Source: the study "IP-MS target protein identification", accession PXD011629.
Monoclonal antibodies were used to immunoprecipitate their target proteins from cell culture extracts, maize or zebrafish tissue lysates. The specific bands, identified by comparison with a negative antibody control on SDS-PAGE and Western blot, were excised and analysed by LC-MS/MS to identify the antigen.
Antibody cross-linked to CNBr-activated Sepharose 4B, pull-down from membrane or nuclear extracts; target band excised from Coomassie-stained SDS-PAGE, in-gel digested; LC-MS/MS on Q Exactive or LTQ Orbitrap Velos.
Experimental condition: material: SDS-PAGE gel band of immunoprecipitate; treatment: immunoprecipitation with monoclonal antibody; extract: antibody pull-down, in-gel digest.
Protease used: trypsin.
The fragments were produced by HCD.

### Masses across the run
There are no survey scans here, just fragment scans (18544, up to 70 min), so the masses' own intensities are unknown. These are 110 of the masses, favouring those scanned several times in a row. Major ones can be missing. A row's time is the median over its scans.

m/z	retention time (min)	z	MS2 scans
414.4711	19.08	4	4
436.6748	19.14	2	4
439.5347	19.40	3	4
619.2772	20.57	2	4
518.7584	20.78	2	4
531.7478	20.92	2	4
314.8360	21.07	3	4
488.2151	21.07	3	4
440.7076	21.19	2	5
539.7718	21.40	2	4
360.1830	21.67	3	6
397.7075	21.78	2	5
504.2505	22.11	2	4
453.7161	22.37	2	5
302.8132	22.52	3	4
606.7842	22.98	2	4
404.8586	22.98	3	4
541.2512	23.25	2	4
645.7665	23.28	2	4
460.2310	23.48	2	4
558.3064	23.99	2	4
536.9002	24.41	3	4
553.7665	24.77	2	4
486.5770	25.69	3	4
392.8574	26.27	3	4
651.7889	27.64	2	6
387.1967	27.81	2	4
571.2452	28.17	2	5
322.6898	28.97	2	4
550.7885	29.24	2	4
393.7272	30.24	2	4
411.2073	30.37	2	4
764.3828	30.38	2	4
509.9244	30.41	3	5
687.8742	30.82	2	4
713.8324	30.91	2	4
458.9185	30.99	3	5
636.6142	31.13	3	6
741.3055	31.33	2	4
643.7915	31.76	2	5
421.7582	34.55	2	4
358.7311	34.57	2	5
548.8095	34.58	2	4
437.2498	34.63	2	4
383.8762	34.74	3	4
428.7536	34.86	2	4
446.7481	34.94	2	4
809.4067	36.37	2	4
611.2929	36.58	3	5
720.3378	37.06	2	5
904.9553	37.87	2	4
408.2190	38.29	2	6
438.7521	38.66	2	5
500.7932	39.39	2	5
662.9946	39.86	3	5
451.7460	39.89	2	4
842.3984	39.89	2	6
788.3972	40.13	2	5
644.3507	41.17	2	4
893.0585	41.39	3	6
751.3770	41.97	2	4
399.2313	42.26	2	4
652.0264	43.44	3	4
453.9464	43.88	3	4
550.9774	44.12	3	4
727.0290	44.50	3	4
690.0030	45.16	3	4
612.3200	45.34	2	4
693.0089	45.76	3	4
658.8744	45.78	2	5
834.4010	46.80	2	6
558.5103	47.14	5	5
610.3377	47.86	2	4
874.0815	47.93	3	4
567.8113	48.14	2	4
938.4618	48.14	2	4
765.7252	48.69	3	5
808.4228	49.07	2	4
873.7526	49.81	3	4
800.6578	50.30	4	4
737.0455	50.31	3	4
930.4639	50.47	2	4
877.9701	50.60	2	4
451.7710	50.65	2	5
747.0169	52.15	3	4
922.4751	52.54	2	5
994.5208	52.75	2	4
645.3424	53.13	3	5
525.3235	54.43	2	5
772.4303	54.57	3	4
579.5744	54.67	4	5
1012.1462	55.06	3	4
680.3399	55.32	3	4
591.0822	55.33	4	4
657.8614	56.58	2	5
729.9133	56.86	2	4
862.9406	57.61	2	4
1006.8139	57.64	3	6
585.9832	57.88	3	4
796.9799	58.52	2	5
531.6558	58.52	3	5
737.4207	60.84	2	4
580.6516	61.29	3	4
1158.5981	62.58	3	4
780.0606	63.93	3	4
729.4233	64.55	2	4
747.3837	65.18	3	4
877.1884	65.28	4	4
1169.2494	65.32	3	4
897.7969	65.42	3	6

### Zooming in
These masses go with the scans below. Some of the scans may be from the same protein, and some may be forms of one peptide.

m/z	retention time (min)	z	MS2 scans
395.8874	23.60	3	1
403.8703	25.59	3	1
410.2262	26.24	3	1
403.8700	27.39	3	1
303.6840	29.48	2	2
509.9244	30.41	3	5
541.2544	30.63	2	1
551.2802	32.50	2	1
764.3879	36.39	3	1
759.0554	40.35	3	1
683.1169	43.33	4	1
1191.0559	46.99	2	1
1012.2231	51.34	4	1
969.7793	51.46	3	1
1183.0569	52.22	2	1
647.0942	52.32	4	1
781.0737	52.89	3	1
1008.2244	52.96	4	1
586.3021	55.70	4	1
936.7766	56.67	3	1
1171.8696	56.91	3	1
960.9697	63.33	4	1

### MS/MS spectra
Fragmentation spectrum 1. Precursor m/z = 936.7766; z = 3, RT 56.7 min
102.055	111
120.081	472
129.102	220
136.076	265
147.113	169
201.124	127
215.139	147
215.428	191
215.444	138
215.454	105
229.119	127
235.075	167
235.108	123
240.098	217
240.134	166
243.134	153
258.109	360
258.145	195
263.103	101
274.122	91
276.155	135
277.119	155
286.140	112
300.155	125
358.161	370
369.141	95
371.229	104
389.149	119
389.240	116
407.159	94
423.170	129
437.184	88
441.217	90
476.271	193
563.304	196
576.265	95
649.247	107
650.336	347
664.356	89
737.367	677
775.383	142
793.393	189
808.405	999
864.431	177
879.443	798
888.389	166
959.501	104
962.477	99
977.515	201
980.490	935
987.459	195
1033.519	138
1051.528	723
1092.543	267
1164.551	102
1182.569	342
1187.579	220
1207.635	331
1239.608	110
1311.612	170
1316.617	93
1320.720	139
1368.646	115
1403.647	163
Ion assignments: none made
Peptide matches: no confident match

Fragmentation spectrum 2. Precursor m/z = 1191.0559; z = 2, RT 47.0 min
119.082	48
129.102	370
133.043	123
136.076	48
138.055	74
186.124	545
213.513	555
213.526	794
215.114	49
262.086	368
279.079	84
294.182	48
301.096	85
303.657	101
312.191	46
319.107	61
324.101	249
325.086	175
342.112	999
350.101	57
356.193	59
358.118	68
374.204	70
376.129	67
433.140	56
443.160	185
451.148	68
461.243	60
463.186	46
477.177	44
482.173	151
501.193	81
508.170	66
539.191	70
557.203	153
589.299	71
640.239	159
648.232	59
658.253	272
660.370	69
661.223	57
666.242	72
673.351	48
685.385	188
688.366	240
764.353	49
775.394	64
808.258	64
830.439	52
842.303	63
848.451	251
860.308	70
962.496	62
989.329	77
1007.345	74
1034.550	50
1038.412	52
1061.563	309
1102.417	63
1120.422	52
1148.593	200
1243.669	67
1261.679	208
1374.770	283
Ion assignments:
ion	m/z
Imm-C(cam)	133.043
Imm-Y	136.076
internal-GK	186.124
internal-TC(+57.02)	262.086
internal-PTL-H2O	294.182
internal-GTC(+57.02)-H2O	301.096
internal-PTL	312.191
internal-GTC(+57.02)	319.107
y2-H2O+	324.101
y2+	342.112
internal-M(+15.99)SD	350.101
b4-H2O+	356.193
b4+	374.204
internal-GGTC(+57.02)	376.129
y3+	443.160
internal-M(+15.99)SDT	451.148
internal-SLIM(+15.99)	461.243
internal-IM(+15.99)SD	463.186
y4-H2O+	482.173
y5-H2O+	539.191
y5+	557.203
internal-PTLYN	589.299
y6-H2O+	640.239
y6+	658.253
b7+	685.385
internal-PTLYNV	688.366
b8-H2O+	830.439
y8-H2O+	842.303
b8+	848.451
y8+	860.308
b9+	962.496
y9-H2O+	989.329
y9+	1007.345
b10+	1061.563
y10-H2O+	1102.417
y10+	1120.422
b11+	1148.593
b12-H2O+	1243.669
b12+	1261.679
b13+	1374.770
Peptide matches:
1. STGKPTLYNVSLIM(+15.99)SDTGGTC(+57.02)Y (very strong)

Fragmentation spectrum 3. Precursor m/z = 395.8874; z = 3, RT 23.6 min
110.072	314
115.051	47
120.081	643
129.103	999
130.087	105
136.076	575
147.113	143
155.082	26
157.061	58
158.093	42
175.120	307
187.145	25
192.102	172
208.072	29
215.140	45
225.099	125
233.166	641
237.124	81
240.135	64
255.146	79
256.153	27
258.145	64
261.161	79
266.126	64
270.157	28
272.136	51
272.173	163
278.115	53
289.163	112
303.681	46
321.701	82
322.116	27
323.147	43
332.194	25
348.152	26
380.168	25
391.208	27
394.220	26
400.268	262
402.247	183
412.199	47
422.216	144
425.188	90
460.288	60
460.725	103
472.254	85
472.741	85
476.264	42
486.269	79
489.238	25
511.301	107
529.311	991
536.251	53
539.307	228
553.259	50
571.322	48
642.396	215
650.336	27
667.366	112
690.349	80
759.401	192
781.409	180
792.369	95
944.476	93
Ion assignments:
ion	m/z
Imm-H	110.072
Imm-Y	136.076
y1-NH3+	158.093
y1+	175.120
y4++	270.157
y2-NH3+	272.136
y2+	289.163
internal-NQH	380.168
y6++	391.208
y3+	402.247
y7++	472.741
y4+	539.307
y5-NH3+	650.336
y5+	667.366
y6+	781.409
y7+	944.476
Peptide matches:
1. LKYNQHINR (very strong)
Protein: Solute carrier family 25 member 32 (SLC25A32, Q9H2D1, Homo sapiens)

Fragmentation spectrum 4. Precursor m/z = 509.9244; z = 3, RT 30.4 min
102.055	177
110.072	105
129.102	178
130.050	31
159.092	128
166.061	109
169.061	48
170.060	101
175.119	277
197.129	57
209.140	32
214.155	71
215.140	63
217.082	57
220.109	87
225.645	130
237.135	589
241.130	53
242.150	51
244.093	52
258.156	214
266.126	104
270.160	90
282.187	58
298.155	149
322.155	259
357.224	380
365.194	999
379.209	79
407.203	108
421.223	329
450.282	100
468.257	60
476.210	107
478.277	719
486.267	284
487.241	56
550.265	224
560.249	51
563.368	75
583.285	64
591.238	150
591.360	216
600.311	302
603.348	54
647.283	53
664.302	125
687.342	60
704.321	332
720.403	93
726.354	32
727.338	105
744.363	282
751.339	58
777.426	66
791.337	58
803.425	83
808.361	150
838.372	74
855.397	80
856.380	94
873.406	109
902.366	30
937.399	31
Ion assignments:
ion	m/z
Imm-E	102.055
Imm-H	110.072
y1+	175.119
a2+	209.140
internal-QI-CO	214.155
b2+	237.135
internal-QI	242.150
internal-NE	244.093
y2-CH4SO+	258.156
internal-HQ	266.126
y2+	322.155
y3-CH4SO+	357.224
b3+	365.194
internal-HQI	379.209
y3+	421.223
a4+	450.282
b4+	478.277
y4-CH4SO+	486.267
y4+	550.265
a5+	563.368
b5+	591.360
y5-CH4SO+	600.311
y5-NH3+	647.283
y5+	664.302
y6-CH4SO+	687.342
b6+	720.403
y7-CH4SO+	744.363
y6+	751.339
b7+	777.426
y7-NH3+	791.337
y7+	808.361
y8-CH4SO+	873.406
y8+	937.399
Peptide matches:
1. VHQILEGSNEVM(+15.99)R (very strong)
Protein: Isobutyryl-CoA dehydrogenase, mitochondrial (ACAD8, Q9UKU7, Homo sapiens)

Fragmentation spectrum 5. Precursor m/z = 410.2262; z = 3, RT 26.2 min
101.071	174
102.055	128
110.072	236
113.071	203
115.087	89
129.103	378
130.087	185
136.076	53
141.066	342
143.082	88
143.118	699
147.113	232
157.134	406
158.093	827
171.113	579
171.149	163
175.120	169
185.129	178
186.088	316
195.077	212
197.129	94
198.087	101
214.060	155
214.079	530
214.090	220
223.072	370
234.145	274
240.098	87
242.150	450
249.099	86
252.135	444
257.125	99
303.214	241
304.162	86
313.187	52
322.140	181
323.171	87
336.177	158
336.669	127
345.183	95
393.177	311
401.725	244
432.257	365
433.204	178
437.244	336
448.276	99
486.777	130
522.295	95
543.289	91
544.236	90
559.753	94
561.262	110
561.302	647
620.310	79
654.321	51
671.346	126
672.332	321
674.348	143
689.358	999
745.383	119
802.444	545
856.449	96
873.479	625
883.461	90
Ion assignments:
ion	m/z
Imm-Q	101.071
Imm-E	102.055
internal-AA-CO	115.087
y1-H2O+	129.103
y1-NH3+	130.087
internal-AA	143.082
internal-AV-CO	143.118
y1+	147.113
internal-AL-CO	157.134
a2+	158.093
internal-AV	171.113
internal-AL	185.129
b2+	186.088
b3-NH3+	240.098
internal-LQ	242.150
b3+	257.125
y2+	303.214
internal-ALQ	313.187
y5-H2O++	336.177
y5-NH3++	336.669
y5++	345.183
y6++	401.725
y3+	432.257
y7++	437.244
y8++	486.777
y9++	522.295
y4-H2O+	543.289
y4+	561.302
y5-H2O+	671.346
y5-NH3+	672.332
y5+	689.358
y6+	802.444
y7-NH3+	856.449
y7+	873.479
Peptide matches:
1. NAAVALQEERK (very strong)
Protein: Isobutyryl-CoA dehydrogenase, mitochondrial (ACAD8, Q9UKU7, Homo sapiens)

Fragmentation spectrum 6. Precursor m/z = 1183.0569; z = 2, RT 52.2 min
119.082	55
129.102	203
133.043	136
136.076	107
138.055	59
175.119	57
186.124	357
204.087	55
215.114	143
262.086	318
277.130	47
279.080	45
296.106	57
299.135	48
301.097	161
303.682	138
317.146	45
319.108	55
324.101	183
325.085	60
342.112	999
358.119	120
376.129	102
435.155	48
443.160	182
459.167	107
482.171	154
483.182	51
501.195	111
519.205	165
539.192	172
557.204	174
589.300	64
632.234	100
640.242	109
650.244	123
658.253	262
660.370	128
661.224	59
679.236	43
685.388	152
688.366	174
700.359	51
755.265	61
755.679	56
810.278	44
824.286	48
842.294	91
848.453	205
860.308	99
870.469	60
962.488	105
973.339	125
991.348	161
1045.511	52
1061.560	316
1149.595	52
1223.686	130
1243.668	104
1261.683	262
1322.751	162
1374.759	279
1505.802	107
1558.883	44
Against scan 2, this peptide measures about 16.00 Da lighter. The peaks in common include scan 2's b10+, b12+, b13+, y2+, y3+, y5+, y6+ and y8+. Moved by the same mass: scan 2's y9+ to 991.348.
Ion assignments:
ion	m/z
Imm-C(cam)	133.043
Imm-Y	136.076
internal-GK	186.124
internal-TC(+57.02)	262.086
internal-GTC(+57.02)-H2O	301.097
internal-TGGT	317.146
internal-GTC(+57.02)	319.108
y2-H2O+	324.101
y2+	342.112
internal-GGTC(+57.02)	376.129
internal-MSDT	435.155
y3+	443.160
y4-H2O+	482.171
y5-H2O+	539.192
y5+	557.204
internal-PTLYN	589.300
y6-H2O+	640.242
y6+	658.253
b7+	685.388
internal-PTLYNV	688.366
y7-H2O+	755.265
y8-H2O+	842.294
b8+	848.453
y8+	860.308
b9+	962.488
y9-H2O+	973.339
y9+	991.348
b10+	1061.560
b12-H2O+	1243.668
b12+	1261.683
b13+	1374.759
b14+	1505.802
Peptide matches:
1. STGKPTLYNVSLIMSDTGGTC(+57.02)Y (very strong)

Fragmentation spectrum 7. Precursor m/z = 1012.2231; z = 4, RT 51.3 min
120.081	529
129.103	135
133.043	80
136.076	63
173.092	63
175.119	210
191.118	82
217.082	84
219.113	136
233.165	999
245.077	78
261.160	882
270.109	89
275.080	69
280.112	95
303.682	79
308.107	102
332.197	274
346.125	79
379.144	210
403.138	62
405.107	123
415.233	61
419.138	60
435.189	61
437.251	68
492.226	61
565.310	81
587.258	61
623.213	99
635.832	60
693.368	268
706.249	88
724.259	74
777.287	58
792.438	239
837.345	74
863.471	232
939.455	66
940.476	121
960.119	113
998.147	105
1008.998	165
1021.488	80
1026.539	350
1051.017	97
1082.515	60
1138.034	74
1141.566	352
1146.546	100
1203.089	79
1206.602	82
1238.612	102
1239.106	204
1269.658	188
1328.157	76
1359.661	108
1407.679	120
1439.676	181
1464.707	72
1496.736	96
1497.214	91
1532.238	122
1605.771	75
Ion assignments:
ion	m/z
Imm-F	120.081
Imm-C(cam)	133.043
Imm-Y	136.076
internal-AT	173.092
y1+	175.119
internal-FA-CO	191.118
internal-TD	217.082
internal-FA	219.113
a2+	233.165
internal-DE	245.077
b2+	261.160
internal-C(+57.02)N	275.080
internal-C(+57.02)F-CO	280.112
internal-C(+57.02)F	308.107
b3+	332.197
internal-TDE	346.125
internal-C(+57.02)FA	379.144
internal-C(+57.02)NQ	403.138
internal-DEC(+57.02)	405.107
b4-H2O+	415.233
internal-FATD	435.189
y3+	437.251
internal-C(+57.02)FAI	492.226
y4+	565.310
y5+	693.368
y6+	792.438
b7+	837.345
y7+	863.471
y16++	940.476
y24+++	960.119
y17++	1008.998
y26+++	1021.488
y8+	1026.539
y18++	1082.515
y19-NH3++	1138.034
y9+	1141.566
y19++	1146.546
y20++	1203.089
y21-CH4SO++	1206.602
y21++	1238.612
y21++ M+1	1239.106
y10+	1269.658
y23++	1359.661
y24-CH4SO++	1407.679
y24++	1439.676
Peptide matches:
1. LFATDEC(+57.02)FAIC(+57.02)NQALQM(+15.99)HGGYGYLKDYAVQQYVR (very strong)
Protein: Isobutyryl-CoA dehydrogenase, mitochondrial (ACAD8, Q9UKU7, Homo sapiens)

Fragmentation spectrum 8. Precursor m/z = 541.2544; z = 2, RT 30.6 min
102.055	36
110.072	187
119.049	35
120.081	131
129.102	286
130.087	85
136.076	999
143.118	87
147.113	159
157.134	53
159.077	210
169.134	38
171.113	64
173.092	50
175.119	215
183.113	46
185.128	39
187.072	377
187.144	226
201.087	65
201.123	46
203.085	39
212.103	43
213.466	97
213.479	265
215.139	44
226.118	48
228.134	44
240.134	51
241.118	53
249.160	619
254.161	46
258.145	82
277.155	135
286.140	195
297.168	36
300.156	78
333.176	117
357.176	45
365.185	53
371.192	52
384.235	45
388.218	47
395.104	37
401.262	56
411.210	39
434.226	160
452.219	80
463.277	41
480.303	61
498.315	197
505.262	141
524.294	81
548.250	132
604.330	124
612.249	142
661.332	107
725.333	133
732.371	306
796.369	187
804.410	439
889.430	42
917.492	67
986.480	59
Ion assignments:
ion	m/z
y1-H2O+	129.102
y1-NH3+	130.087
y1+	147.113
a2+	159.077
b2+	187.072
y2-NH3+	201.123
a3+	258.145
b3+	286.140
b4+	357.176
y3+	365.185
y4-CH4SO+	388.218
internal-C(+57.02)SM(+15.99)	395.104
y4+	452.219
y5-CH4SO+	548.250
y5+	612.249
y6-CH4SO+	661.332
y6+	725.333
y7-CH4SO+	732.371
y7+	796.369
Peptide matches:
1. DAVALC(+57.02)SM(+15.99)AK (very strong)
Protein: Isobutyryl-CoA dehydrogenase, mitochondrial (ACAD8, Q9UKU7, Homo sapiens)

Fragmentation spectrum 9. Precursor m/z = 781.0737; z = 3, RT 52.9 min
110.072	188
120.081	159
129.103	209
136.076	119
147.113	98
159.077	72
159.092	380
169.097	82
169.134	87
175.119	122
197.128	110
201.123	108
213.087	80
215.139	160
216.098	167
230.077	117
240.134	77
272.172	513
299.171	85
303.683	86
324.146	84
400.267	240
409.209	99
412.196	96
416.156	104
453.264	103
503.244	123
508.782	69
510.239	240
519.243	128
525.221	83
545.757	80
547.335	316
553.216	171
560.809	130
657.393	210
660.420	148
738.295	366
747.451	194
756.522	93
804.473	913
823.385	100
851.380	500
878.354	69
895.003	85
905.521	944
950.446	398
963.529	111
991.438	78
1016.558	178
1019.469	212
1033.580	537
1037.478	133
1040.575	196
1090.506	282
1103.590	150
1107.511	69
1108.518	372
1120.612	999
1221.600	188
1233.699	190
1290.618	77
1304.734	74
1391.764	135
Ion assignments:
ion	m/z
Imm-H	110.072
Imm-F	120.081
internal-SA	159.077
Imm-W	159.092
y1+	175.119
internal-LS	201.123
internal-SQ	216.098
b2+	230.077
y2+	272.172
internal-GGAI	299.171
internal-WH	324.146
y3+	400.267
b3+	416.156
y8++	453.264
y9-NH3++	508.782
b10-H2O++	510.239
b10++	519.243
a4+	525.221
b11-H2O++	545.757
y4+	547.335
b4+	553.216
y10++	560.809
y5+	660.420
b7+	738.295
y6+	747.451
y7+	804.473
a8+	823.385
b8+	851.380
y18++	895.003
y8+	905.521
b9+	950.446
y19++	963.529
y9-NH3+	1016.558
b10-H2O+	1019.469
y9+	1033.580
b10+	1037.478
b11-H2O+	1090.506
y10-NH3+	1103.590
b11+	1108.518
y10+	1120.612
b12+	1221.600
y11+	1233.699
b13-H2O+	1290.618
y12+	1304.734
y13+	1391.764
Peptide matches:
1. NDWHGGAIVSALSQTGSLFKPR (very strong)
Protein: Small ribosomal subunit protein mS29 (DAP3, P51398, Homo sapiens)

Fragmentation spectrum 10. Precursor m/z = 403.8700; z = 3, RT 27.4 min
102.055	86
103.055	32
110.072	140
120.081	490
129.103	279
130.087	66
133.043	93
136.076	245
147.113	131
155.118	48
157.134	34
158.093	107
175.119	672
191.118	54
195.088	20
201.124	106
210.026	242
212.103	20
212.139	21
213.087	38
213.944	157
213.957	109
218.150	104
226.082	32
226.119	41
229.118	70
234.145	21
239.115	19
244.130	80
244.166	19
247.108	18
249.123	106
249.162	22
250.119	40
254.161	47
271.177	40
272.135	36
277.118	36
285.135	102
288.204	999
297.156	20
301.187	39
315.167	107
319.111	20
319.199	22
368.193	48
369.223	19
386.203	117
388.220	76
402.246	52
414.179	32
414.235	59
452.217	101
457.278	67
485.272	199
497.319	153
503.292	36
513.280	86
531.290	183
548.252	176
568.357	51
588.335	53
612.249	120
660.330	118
Compared with scan 8, this peptide measures about 128.09 Da heavier. The peaks in common include that scan's y1+, y4+ and y5+. Shifted by that mass: that scan's b2+ to 315.167 (b3+ here), b3+ to 414.235 (b4+ here), b4+ to 485.272 (b5+ here).
Ion assignments:
ion	m/z
y1-H2O+	129.103
y1-NH3+	130.087
Imm-C(cam)	133.043
y1+	147.113
y2-NH3+	201.124
y2+	218.150
b2-H2O+	226.119
b2+	244.130
b3-H2O+	297.156
y3-CH4SO+	301.187
b3+	315.167
y4-CH4SO+	388.220
b4+	414.235
y4+	452.217
a5+	457.278
b5+	485.272
y5-CH4SO+	548.252
y5+	612.249
Peptide matches:
1. KDAVALC(+57.02)SM(+15.99)AK (very strong)
Protein: Isobutyryl-CoA dehydrogenase, mitochondrial (ACAD8, Q9UKU7, Homo sapiens)

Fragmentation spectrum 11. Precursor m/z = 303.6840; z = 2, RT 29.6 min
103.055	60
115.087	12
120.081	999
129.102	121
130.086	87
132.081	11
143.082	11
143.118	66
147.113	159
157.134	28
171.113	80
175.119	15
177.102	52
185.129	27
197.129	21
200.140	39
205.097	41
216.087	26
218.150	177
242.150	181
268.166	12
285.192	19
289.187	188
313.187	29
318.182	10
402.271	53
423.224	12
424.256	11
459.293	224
Ion assignments: none made
Peptide matches: none found

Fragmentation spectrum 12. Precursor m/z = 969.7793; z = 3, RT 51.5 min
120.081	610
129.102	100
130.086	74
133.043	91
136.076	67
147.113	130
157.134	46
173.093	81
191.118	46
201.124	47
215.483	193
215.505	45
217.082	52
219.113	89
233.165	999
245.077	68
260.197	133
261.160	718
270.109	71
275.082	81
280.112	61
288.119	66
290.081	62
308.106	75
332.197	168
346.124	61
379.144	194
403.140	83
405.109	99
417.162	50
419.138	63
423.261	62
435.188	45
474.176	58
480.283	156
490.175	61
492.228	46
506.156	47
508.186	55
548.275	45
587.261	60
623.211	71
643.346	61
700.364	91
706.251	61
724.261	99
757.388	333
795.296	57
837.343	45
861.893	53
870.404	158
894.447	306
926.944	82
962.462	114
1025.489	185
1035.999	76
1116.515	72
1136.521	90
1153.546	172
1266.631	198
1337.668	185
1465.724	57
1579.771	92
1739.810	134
Against scan 7, this peptide measures about 1138.55 Da lighter. Shared peaks include that scan's b2+, b3+ and b7+. Shifted by that mass, divided by the ion's charge: scan 7's y24++ to 870.404 (y15++ here).
Ion assignments:
ion	m/z
Imm-F	120.081
y1-H2O+	129.102
y1-NH3+	130.086
Imm-C(cam)	133.043
Imm-Y	136.076
y1+	147.113
internal-AT	173.093
internal-FA-CO	191.118
internal-TD	217.082
internal-FA	219.113
a2+	233.165
internal-DE	245.077
y2+	260.197
b2+	261.160
internal-ATD-H2O	270.109
internal-C(+57.02)N	275.082
internal-C(+57.02)F-CO	280.112
internal-ATD	288.119
internal-EC(+57.02)	290.081
internal-C(+57.02)F	308.106
b3+	332.197
internal-TDE	346.124
internal-C(+57.02)FA	379.144
internal-C(+57.02)NQ	403.140
internal-DEC(+57.02)	405.109
internal-ATDE	417.162
y3+	423.261
internal-FATD	435.188
internal-C(+57.02)NQA	474.176
y4+	480.283
internal-C(+57.02)FAI	492.228
internal-TDEC(+57.02)	506.156
internal-EC(+57.02)FA	508.186
b5+	548.275
y5+	643.346
y6+	700.364
y7+	757.388
b7+	837.343
y15-NH3++	861.893
y15++	870.404
y8+	894.447
y16++	926.944
y17++	962.462
y9+	1025.489
y18++	1035.999
y10-NH3+	1136.521
y10+	1153.546
y11+	1266.631
y12+	1337.668
y13+	1465.724
y14+	1579.771
y15+	1739.810
Peptide matches:
1. LFATDEC(+57.02)FAIC(+57.02)NQALQMHGGYGYLK (very strong)
Protein: Isobutyryl-CoA dehydrogenase, mitochondrial (ACAD8, Q9UKU7, Homo sapiens)

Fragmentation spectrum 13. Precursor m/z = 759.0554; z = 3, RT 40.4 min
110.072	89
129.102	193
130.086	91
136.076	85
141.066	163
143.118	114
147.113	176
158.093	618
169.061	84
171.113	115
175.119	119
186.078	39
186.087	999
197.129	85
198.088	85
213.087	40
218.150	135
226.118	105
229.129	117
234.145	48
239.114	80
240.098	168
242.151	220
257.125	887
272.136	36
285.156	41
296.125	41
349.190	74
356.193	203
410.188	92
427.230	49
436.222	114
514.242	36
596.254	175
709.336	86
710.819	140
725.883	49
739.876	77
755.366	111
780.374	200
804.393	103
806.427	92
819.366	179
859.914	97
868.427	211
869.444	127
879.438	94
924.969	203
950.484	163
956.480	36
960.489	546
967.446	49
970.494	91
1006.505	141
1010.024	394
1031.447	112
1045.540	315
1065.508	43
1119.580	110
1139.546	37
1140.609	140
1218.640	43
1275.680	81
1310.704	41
Relative to scan 5, the neutral mass is about 1046.49 Da heavier. Recurring here: scan 5's b2+, b3+ and y1+. Shifted by that mass, divided by the ion's charge: scan 5's y5++ to 868.427 (y15++ here), y6++ to 924.969 (y16++ here), y7++ to 960.489 (y17++ here), y8++ to 1010.024 (y18++ here), y9++ to 1045.540 (y19++ here).
Ion assignments:
ion	m/z
y1-H2O+	129.102
y1-NH3+	130.086
internal-AV-CO	143.118
y1+	147.113
a2+	158.093
b2-NH3+	169.061
internal-AV	171.113
b2+	186.087
y2+	218.150
a3+	229.129
b3-H2O+	239.114
b3-NH3+	240.098
internal-LQ	242.151
b3+	257.125
y3+	349.190
b4+	356.193
b5+	427.230
y4+	436.222
y5+	596.254
y6+	709.336
y13++	739.876
y7+	780.374
y14++	804.393
y15-NH3++	859.914
y15++	868.427
y8+	879.438
y16++	924.969
y9+	950.484
y17++	960.489
y18++	1010.024
y19++	1045.540
y10+	1065.508
Peptide matches:
1. NAAVALQEERKDAVALC(+57.02)SMAK (very strong)
Protein: Isobutyryl-CoA dehydrogenase, mitochondrial (ACAD8, Q9UKU7, Homo sapiens)

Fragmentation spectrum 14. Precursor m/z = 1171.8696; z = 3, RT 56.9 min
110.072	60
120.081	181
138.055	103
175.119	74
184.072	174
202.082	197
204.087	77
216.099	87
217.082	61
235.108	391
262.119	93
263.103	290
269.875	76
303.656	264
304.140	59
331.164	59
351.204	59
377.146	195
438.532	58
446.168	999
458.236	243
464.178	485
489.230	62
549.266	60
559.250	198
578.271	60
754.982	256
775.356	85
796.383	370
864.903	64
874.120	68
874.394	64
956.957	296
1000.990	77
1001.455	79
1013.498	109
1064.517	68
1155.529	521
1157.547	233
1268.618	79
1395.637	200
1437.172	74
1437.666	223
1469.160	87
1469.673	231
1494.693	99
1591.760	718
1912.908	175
Ion assignments:
ion	m/z
Imm-H	110.072
Imm-F	120.081
y1+	175.119
internal-NS-H2O	184.072
internal-NS	202.082
internal-ES	217.082
a2+	235.108
internal-FN	262.119
b2+	263.103
b3+	377.146
b4-H2O+	446.168
y4+	458.236
b4+	464.178
b5-H2O+	559.250
y11++	578.271
y7+	775.356
y15++	796.383
y18++	956.957
y9+	1001.455
y19++	1013.498
y11+	1155.529
y12+	1268.618
y26++	1395.637
y27-CH4SO++	1437.172
y27-CH4SO++ M+1	1437.666
y27++	1469.160
y27++ M+1	1469.673
y15+	1591.760
y18+	1912.908
Peptide matches:
1. DFNSIFSDM(+15.99)GAWTLPSHPPELPGPESETPGER (very strong)
Protein: HCLS1-associated protein X-1 (HAX1, O00165, Homo sapiens)

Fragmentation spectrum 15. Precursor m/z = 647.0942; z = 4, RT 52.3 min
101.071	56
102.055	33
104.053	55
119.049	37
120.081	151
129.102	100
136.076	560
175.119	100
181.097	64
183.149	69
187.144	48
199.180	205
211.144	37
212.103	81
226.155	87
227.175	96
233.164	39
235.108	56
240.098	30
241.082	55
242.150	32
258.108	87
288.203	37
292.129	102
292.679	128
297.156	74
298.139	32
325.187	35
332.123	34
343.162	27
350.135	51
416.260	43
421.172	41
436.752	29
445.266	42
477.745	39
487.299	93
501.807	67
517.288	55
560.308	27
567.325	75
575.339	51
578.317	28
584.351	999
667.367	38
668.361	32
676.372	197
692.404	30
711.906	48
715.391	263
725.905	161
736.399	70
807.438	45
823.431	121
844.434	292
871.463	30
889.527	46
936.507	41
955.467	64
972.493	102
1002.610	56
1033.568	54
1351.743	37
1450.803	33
Ion assignments:
ion	m/z
Imm-Q	101.071
Imm-E	102.055
Imm-M	104.053
Imm-F	120.081
Imm-Y	136.076
y1+	175.119
internal-LL-CO	199.180
internal-PN	212.103
b2+	226.155
internal-LL	227.175
internal-FS	235.108
internal-QE-H2O	240.098
internal-QL	242.150
internal-QE	258.108
y2+	288.203
internal-YQ	292.129
y5++	292.679
internal-PAQ	297.156
internal-PNL	325.187
internal-FSD-H2O	332.123
internal-FSD	350.135
y3+	416.260
internal-YQE	421.172
b8-NH3++	436.752
b8++	445.266
y8-H2O++	477.745
y4+	487.299
b9++	501.807
y5-NH3+	567.325
b10++	575.339
y5+	584.351
b12-H2O++	667.367
b12++	676.372
y6+	715.391
b13++	725.905
b14++	807.438
y7+	844.434
b15++	871.463
b8+	889.527
y8-NH3+	955.467
y8+	972.493
b9+	1002.610
b12+	1351.743
b13+	1450.803
Peptide matches:
1. KPKPNPNLLFSDVYQEMPAQLR (very strong)
Protein: 2-oxoisovalerate dehydrogenase subunit alpha, mitochondrial (BCKDHA, P12694, Homo sapiens)

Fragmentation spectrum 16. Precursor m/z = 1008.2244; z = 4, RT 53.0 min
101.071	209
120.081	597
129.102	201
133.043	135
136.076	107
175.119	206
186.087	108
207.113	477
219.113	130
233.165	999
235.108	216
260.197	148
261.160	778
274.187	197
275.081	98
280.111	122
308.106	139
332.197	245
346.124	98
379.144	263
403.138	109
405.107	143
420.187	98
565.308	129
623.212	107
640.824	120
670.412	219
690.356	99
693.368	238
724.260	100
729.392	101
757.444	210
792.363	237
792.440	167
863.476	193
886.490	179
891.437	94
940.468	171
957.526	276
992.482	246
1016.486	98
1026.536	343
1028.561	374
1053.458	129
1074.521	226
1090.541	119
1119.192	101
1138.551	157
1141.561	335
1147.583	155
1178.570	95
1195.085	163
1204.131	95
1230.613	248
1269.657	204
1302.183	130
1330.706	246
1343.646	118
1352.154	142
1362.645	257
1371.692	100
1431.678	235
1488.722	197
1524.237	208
Against scan 7, this peptide measures about 15.99 Da lighter. The peaks in common include scan 7's y4+, y5+, y6+, y7+, y8+, y9+, y10+ and y16++. Shifted by that mass, divided by the ion's charge: scan 7's y18++ to 1074.521, y19++ to 1138.551, y20++ to 1195.085, y21++ to 1230.613, y24++ to 1431.678.
Ion assignments:
ion	m/z
Imm-Q	101.071
Imm-F	120.081
Imm-C(cam)	133.043
Imm-Y	136.076
y1+	175.119
internal-YA-CO	207.113
internal-FA	219.113
a2+	233.165
internal-YA	235.108
b2+	261.160
y2+	274.187
internal-C(+57.02)N	275.081
internal-C(+57.02)F-CO	280.111
internal-C(+57.02)F	308.106
b3+	332.197
internal-TDE	346.124
internal-C(+57.02)FA	379.144
internal-C(+57.02)NQ	403.138
internal-DEC(+57.02)	405.107
internal-QQY	420.187
y4+	565.308
y5+	693.368
y6+	792.440
y7+	863.476
y16++	940.468
y25+++	992.482
y8+	1026.536
y18++	1074.521
y19++	1138.551
y9+	1141.561
y20++	1195.085
y21++	1230.613
y10+	1269.657
y24++	1431.678
Peptide matches:
1. LFATDEC(+57.02)FAIC(+57.02)NQALQMHGGYGYLKDYAVQQYVR (very strong)
Protein: Isobutyryl-CoA dehydrogenase, mitochondrial (ACAD8, Q9UKU7, Homo sapiens)

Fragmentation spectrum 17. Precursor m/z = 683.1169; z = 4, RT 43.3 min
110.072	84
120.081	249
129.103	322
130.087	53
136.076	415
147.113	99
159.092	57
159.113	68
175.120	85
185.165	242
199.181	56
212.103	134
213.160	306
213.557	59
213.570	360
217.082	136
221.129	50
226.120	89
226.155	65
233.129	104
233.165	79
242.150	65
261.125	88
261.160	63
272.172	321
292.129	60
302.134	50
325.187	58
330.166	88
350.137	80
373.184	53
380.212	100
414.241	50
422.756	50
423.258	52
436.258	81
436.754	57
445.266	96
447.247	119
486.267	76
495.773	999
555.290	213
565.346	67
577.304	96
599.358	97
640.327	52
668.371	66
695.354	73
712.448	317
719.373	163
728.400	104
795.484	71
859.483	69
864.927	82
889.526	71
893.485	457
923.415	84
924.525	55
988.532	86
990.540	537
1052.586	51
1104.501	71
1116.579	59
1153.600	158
Relative to scan 15, this peptide measures about 144.09 Da heavier. Recurring here: scan 15's b2+, b8+ and b8++. Moved by the same mass: that scan's y6+ to 859.483 (y7+ here), y7+ to 988.532 (y8+ here), y8+ to 1116.579 (y9+ here).
Ion assignments:
ion	m/z
Imm-F	120.081
y1-H2O+	129.103
y1-NH3+	130.087
Imm-Y	136.076
y1+	147.113
b2+	226.155
internal-SDV	302.134
internal-PNL	325.187
internal-FSD	350.137
b7-NH3++	380.212
b8-H2O++	436.258
b8-NH3++	436.754
b8++	445.266
b5+	565.346
y10++	640.327
y6+	712.448
y7-CH4SO+	795.484
y7+	859.483
b8+	889.526
y8-CH4SO+	924.525
y8+	988.532
y9-CH4SO+	1052.586
y9+	1116.579
Peptide matches:
1. KPKPNPNLLFSDVYQEM(+15.99)PAQLRK (strong)
Protein: 2-oxoisovalerate dehydrogenase subunit alpha, mitochondrial (BCKDHA, P12694, Homo sapiens)

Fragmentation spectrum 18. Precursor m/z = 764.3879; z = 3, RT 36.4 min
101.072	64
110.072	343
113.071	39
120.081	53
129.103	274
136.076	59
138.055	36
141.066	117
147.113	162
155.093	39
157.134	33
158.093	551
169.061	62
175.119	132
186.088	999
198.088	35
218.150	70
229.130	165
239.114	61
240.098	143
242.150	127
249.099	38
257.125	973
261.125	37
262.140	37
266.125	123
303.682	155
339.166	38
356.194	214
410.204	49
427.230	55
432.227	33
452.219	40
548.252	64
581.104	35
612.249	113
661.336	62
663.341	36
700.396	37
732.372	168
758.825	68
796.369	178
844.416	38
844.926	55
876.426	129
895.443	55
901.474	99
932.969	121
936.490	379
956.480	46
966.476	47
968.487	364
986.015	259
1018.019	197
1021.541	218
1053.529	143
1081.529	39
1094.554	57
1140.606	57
Against scan 13, the neutral mass is about 16.00 Da heavier. Shared peaks include scan 13's b2+, b3+, b4+, b5+, y1+ and y2+. Moved by the same mass: scan 13's y4+ to 452.219, y5+ to 612.249, y7+ to 796.369, y8+ to 895.443, y9+ to 966.476.
Ion assignments:
ion	m/z
Imm-Q	101.072
y1-H2O+	129.103
y1+	147.113
a2+	158.093
b2-NH3+	169.061
b2+	186.088
y2+	218.150
a3+	229.130
b3-H2O+	239.114
b3-NH3+	240.098
internal-LQ	242.150
b3+	257.125
b4-NH3+	339.166
b4+	356.194
b5-NH3+	410.204
b5+	427.230
y4+	452.219
y5-CH4SO+	548.252
y5+	612.249
y6-CH4SO+	661.336
b12++	663.341
y7-CH4SO+	732.372
y7+	796.369
y15++	876.426
y8+	895.443
y16++	932.969
y17-CH4SO++	936.490
y9+	966.476
y17++	968.487
y18-CH4SO++	986.015
y18++	1018.019
Peptide matches:
1. NAAVALQEERKDAVALC(+57.02)SM(+15.99)AK (very strong)
Protein: Isobutyryl-CoA dehydrogenase, mitochondrial (ACAD8, Q9UKU7, Homo sapiens)

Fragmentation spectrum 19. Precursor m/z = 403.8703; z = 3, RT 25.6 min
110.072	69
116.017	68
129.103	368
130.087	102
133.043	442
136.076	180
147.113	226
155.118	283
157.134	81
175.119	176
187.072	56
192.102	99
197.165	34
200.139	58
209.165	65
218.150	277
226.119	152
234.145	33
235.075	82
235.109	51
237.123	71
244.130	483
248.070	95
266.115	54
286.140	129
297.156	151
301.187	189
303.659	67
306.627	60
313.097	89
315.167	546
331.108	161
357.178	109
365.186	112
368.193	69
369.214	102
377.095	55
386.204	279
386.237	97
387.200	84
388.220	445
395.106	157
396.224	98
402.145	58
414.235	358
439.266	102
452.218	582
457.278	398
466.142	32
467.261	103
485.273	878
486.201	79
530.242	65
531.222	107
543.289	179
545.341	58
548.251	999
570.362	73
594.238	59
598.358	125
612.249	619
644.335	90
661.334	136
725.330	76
The same precursor as scan 10, but 2 min earlier. Recurring here: scan 10's b2+, b3+, b4+, b5+, y1+, y2+, y4+ and y5+.
Ion assignments:
ion	m/z
y1-H2O+	129.103
y1-NH3+	130.087
Imm-C(cam)	133.043
y1+	147.113
internal-DA	187.072
y2-H2O+	200.139
y2+	218.150
b2-H2O+	226.119
internal-SM(+15.99)	235.075
b2+	244.130
internal-C(+57.02)S	248.070
internal-DAV	286.140
b3-H2O+	297.156
y3-CH4SO+	301.187
y5++	306.627
b3+	315.167
internal-DAVA	357.178
y3+	365.186
internal-C(+57.02)SM(+15.99)-H2O	377.095
y4-CH4SO+	388.220
internal-C(+57.02)SM(+15.99)	395.106
b4-H2O+	396.224
b4+	414.235
y4+	452.218
a5+	457.278
internal-C(+57.02)SM(+15.99)A	466.142
b5-H2O+	467.261
b5+	485.273
y5-CH4SO+	548.251
a6+	570.362
y5-H2O+	594.238
b6+	598.358
y5+	612.249
y6-CH4SO+	661.334
y6+	725.330
Peptide matches:
1. KDAVALC(+57.02)SM(+15.99)AK (very strong)
Protein: Isobutyryl-CoA dehydrogenase, mitochondrial (ACAD8, Q9UKU7, Homo sapiens)

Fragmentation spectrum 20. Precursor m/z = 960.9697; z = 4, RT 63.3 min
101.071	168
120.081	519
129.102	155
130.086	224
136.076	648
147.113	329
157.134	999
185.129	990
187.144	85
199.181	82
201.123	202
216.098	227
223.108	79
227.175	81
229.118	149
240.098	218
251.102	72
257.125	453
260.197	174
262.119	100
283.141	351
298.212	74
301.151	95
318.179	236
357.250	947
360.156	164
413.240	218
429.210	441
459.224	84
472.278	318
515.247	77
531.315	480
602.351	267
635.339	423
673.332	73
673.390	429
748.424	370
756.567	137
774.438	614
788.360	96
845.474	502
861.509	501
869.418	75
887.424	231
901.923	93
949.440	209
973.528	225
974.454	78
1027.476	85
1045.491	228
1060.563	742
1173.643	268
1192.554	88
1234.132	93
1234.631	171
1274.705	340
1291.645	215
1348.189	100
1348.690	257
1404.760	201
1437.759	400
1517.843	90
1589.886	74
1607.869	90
Ion assignments:
ion	m/z
Imm-Q	101.071
Imm-F	120.081
y1-H2O+	129.102
y1-NH3+	130.086
Imm-Y	136.076
y1+	147.113
internal-IS	201.123
internal-SQ	216.098
internal-SY-CO	223.108
internal-SY	251.102
internal-QQ	257.125
y2+	260.197
internal-FN	262.119
b3-H2O+	283.141
b3+	301.151
internal-GLF	318.179
internal-PFD	360.156
b4+	429.210
internal-PFDV	459.224
y5+	531.315
y6+	602.351
b6+	673.332
y7+	673.390
y8+	774.438
b7+	788.360
y9+	845.474
b8-H2O+	869.418
b8+	887.424
y10+	973.528
b9+	974.454
b10-H2O+	1027.476
b10+	1045.491
y11+	1060.563
y12+	1173.643
b11+	1192.554
y13+	1274.705
y14+	1437.759
y16+	1607.869
Peptide matches:
1. ATQQPFDVSAFNASYSDSGLFGIYTISQATAAGDVIK (very strong)
Protein: Cytochrome b-c1 complex subunit 2, mitochondrial (UQCRC2, P22695, Homo sapiens)
Probable second peptide in the scan: ALLDSQFSYQHAIEESVVLIYDPLK (3+), giving b2+ 185.129, b3+ 298.212, y3+ 357.250, b4+ 413.240, y4+ 472.278, y5+ 635.339, y6+ 748.424, y7+ 861.509, y12+ 1404.760, y13+ 1517.843

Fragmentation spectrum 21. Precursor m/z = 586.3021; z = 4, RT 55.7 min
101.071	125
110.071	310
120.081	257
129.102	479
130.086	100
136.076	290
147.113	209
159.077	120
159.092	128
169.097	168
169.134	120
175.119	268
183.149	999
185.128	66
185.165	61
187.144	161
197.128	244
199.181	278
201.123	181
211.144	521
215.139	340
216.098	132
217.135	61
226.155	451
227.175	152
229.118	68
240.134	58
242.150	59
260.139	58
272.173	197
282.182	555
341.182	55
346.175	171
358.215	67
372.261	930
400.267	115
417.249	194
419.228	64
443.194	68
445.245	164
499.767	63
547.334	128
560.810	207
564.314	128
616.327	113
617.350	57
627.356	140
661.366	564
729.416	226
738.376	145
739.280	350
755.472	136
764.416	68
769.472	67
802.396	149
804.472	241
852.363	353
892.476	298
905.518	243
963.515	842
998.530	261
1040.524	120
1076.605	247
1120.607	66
Against scan 9, the neutral mass is about 0.98 Da heavier. The peaks in common include scan 9's y1+, y2+, y3+, y4+, y7+, y8+, y10+ and y10++. Shifted by that mass: scan 9's b7+ to 739.280, b8+ to 852.363.
Ion assignments:
ion	m/z
Imm-Q	101.071
Imm-H	110.071
Imm-F	120.081
Imm-W	159.092
y1+	175.119
internal-GAI	242.150
y2+	272.173
y3+	400.267
y4+	547.334
y10++	560.810
y11++	617.350
b7+	739.280
y7+	804.472
b8+	852.363
y8+	905.518
y10+	1120.607
Peptide matches:
1. N(+0.98)DWHGGAIVSALSQTGSLFKPR (strong)
Protein: Small ribosomal subunit protein mS29 (DAP3, P51398, Homo sapiens)

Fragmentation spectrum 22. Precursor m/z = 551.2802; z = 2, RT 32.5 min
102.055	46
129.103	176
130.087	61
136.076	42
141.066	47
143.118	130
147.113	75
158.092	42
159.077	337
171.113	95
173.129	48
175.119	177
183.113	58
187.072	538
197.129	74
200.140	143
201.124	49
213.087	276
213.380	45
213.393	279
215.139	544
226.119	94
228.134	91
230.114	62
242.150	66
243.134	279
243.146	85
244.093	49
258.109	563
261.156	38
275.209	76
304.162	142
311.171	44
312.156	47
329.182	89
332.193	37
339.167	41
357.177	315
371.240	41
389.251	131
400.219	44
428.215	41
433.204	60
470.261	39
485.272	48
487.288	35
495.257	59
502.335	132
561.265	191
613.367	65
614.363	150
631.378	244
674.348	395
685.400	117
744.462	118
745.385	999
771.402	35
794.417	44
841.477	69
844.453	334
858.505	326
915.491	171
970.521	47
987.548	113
Ion assignments:
ion	m/z
Imm-E	102.055
internal-AV-CO	143.118
y1-NH3+	158.092
a2+	159.077
internal-AV	171.113
y1+	175.119
b2+	187.072
a3+	230.114
internal-LQ	242.150
b3+	258.109
y2+	304.162
a4+	329.182
b4-H2O+	339.167
b4+	357.177
a5+	400.219
b5+	428.215
y3+	433.204
y4+	561.265
y5+	674.348
y6+	745.385
y7+	844.453
y8+	915.491
Peptide matches:
1. N(+0.98)AAVALQEER (very strong)
Protein: Isobutyryl-CoA dehydrogenase, mitochondrial (ACAD8, Q9UKU7, Homo sapiens)

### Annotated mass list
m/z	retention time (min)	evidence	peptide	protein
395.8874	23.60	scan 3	LKYNQHINR	SLC25A32
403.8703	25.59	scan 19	KDAVALC(+57.02)SM(+15.99)AK	ACAD8
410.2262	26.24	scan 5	NAAVALQEERK	ACAD8
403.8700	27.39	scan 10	KDAVALC(+57.02)SM(+15.99)AK	ACAD8
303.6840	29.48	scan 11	not assigned	-
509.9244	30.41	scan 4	VHQILEGSNEVM(+15.99)R	ACAD8
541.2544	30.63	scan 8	DAVALC(+57.02)SM(+15.99)AK	ACAD8
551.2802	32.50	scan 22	N(+0.98)AAVALQEER	ACAD8
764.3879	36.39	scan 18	NAAVALQEERKDAVALC(+57.02)SM(+15.99)AK	ACAD8
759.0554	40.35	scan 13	NAAVALQEERKDAVALC(+57.02)SMAK	ACAD8
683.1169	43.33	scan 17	KPKPNPNLLFSDVYQEM(+15.99)PAQLRK	BCKDHA
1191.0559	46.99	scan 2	STGKPTLYNVSLIM(+15.99)SDTGGTC(+57.02)Y	-
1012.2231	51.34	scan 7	LFATDEC(+57.02)FAIC(+57.02)NQALQM(+15.99)HGGYGYLKDYAVQQYVR	ACAD8
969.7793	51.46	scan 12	LFATDEC(+57.02)FAIC(+57.02)NQALQMHGGYGYLK	ACAD8
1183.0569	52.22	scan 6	STGKPTLYNVSLIMSDTGGTC(+57.02)Y	-
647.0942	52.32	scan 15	KPKPNPNLLFSDVYQEMPAQLR	BCKDHA
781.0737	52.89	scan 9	NDWHGGAIVSALSQTGSLFKPR	DAP3
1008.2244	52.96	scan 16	LFATDEC(+57.02)FAIC(+57.02)NQALQMHGGYGYLKDYAVQQYVR	ACAD8
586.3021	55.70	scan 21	N(+0.98)DWHGGAIVSALSQTGSLFKPR	DAP3
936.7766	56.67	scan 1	not assigned	-
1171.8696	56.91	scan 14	DFNSIFSDM(+15.99)GAWTLPSHPPELPGPESETPGER	HAX1
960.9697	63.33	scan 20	ATQQPFDVSAFNASYSDSGLFGIYTISQATAAGDVIK	UQCRC2

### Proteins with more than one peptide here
- Scans 4, 5, 7, 8, 10, 12, 13, 16, 18, 19 and 22: 8 peptides of Isobutyryl-CoA dehydrogenase, mitochondrial (ACAD8, Q9UKU7, Homo sapiens). These scans cover residues 335-389 and 393-405 of its 415 residues.
- Scans 15 and 17: 2 peptides of 2-oxoisovalerate dehydrogenase subunit alpha, mitochondrial (BCKDHA, P12694, Homo sapiens). These scans cover residues 400-422 of its 445 residues.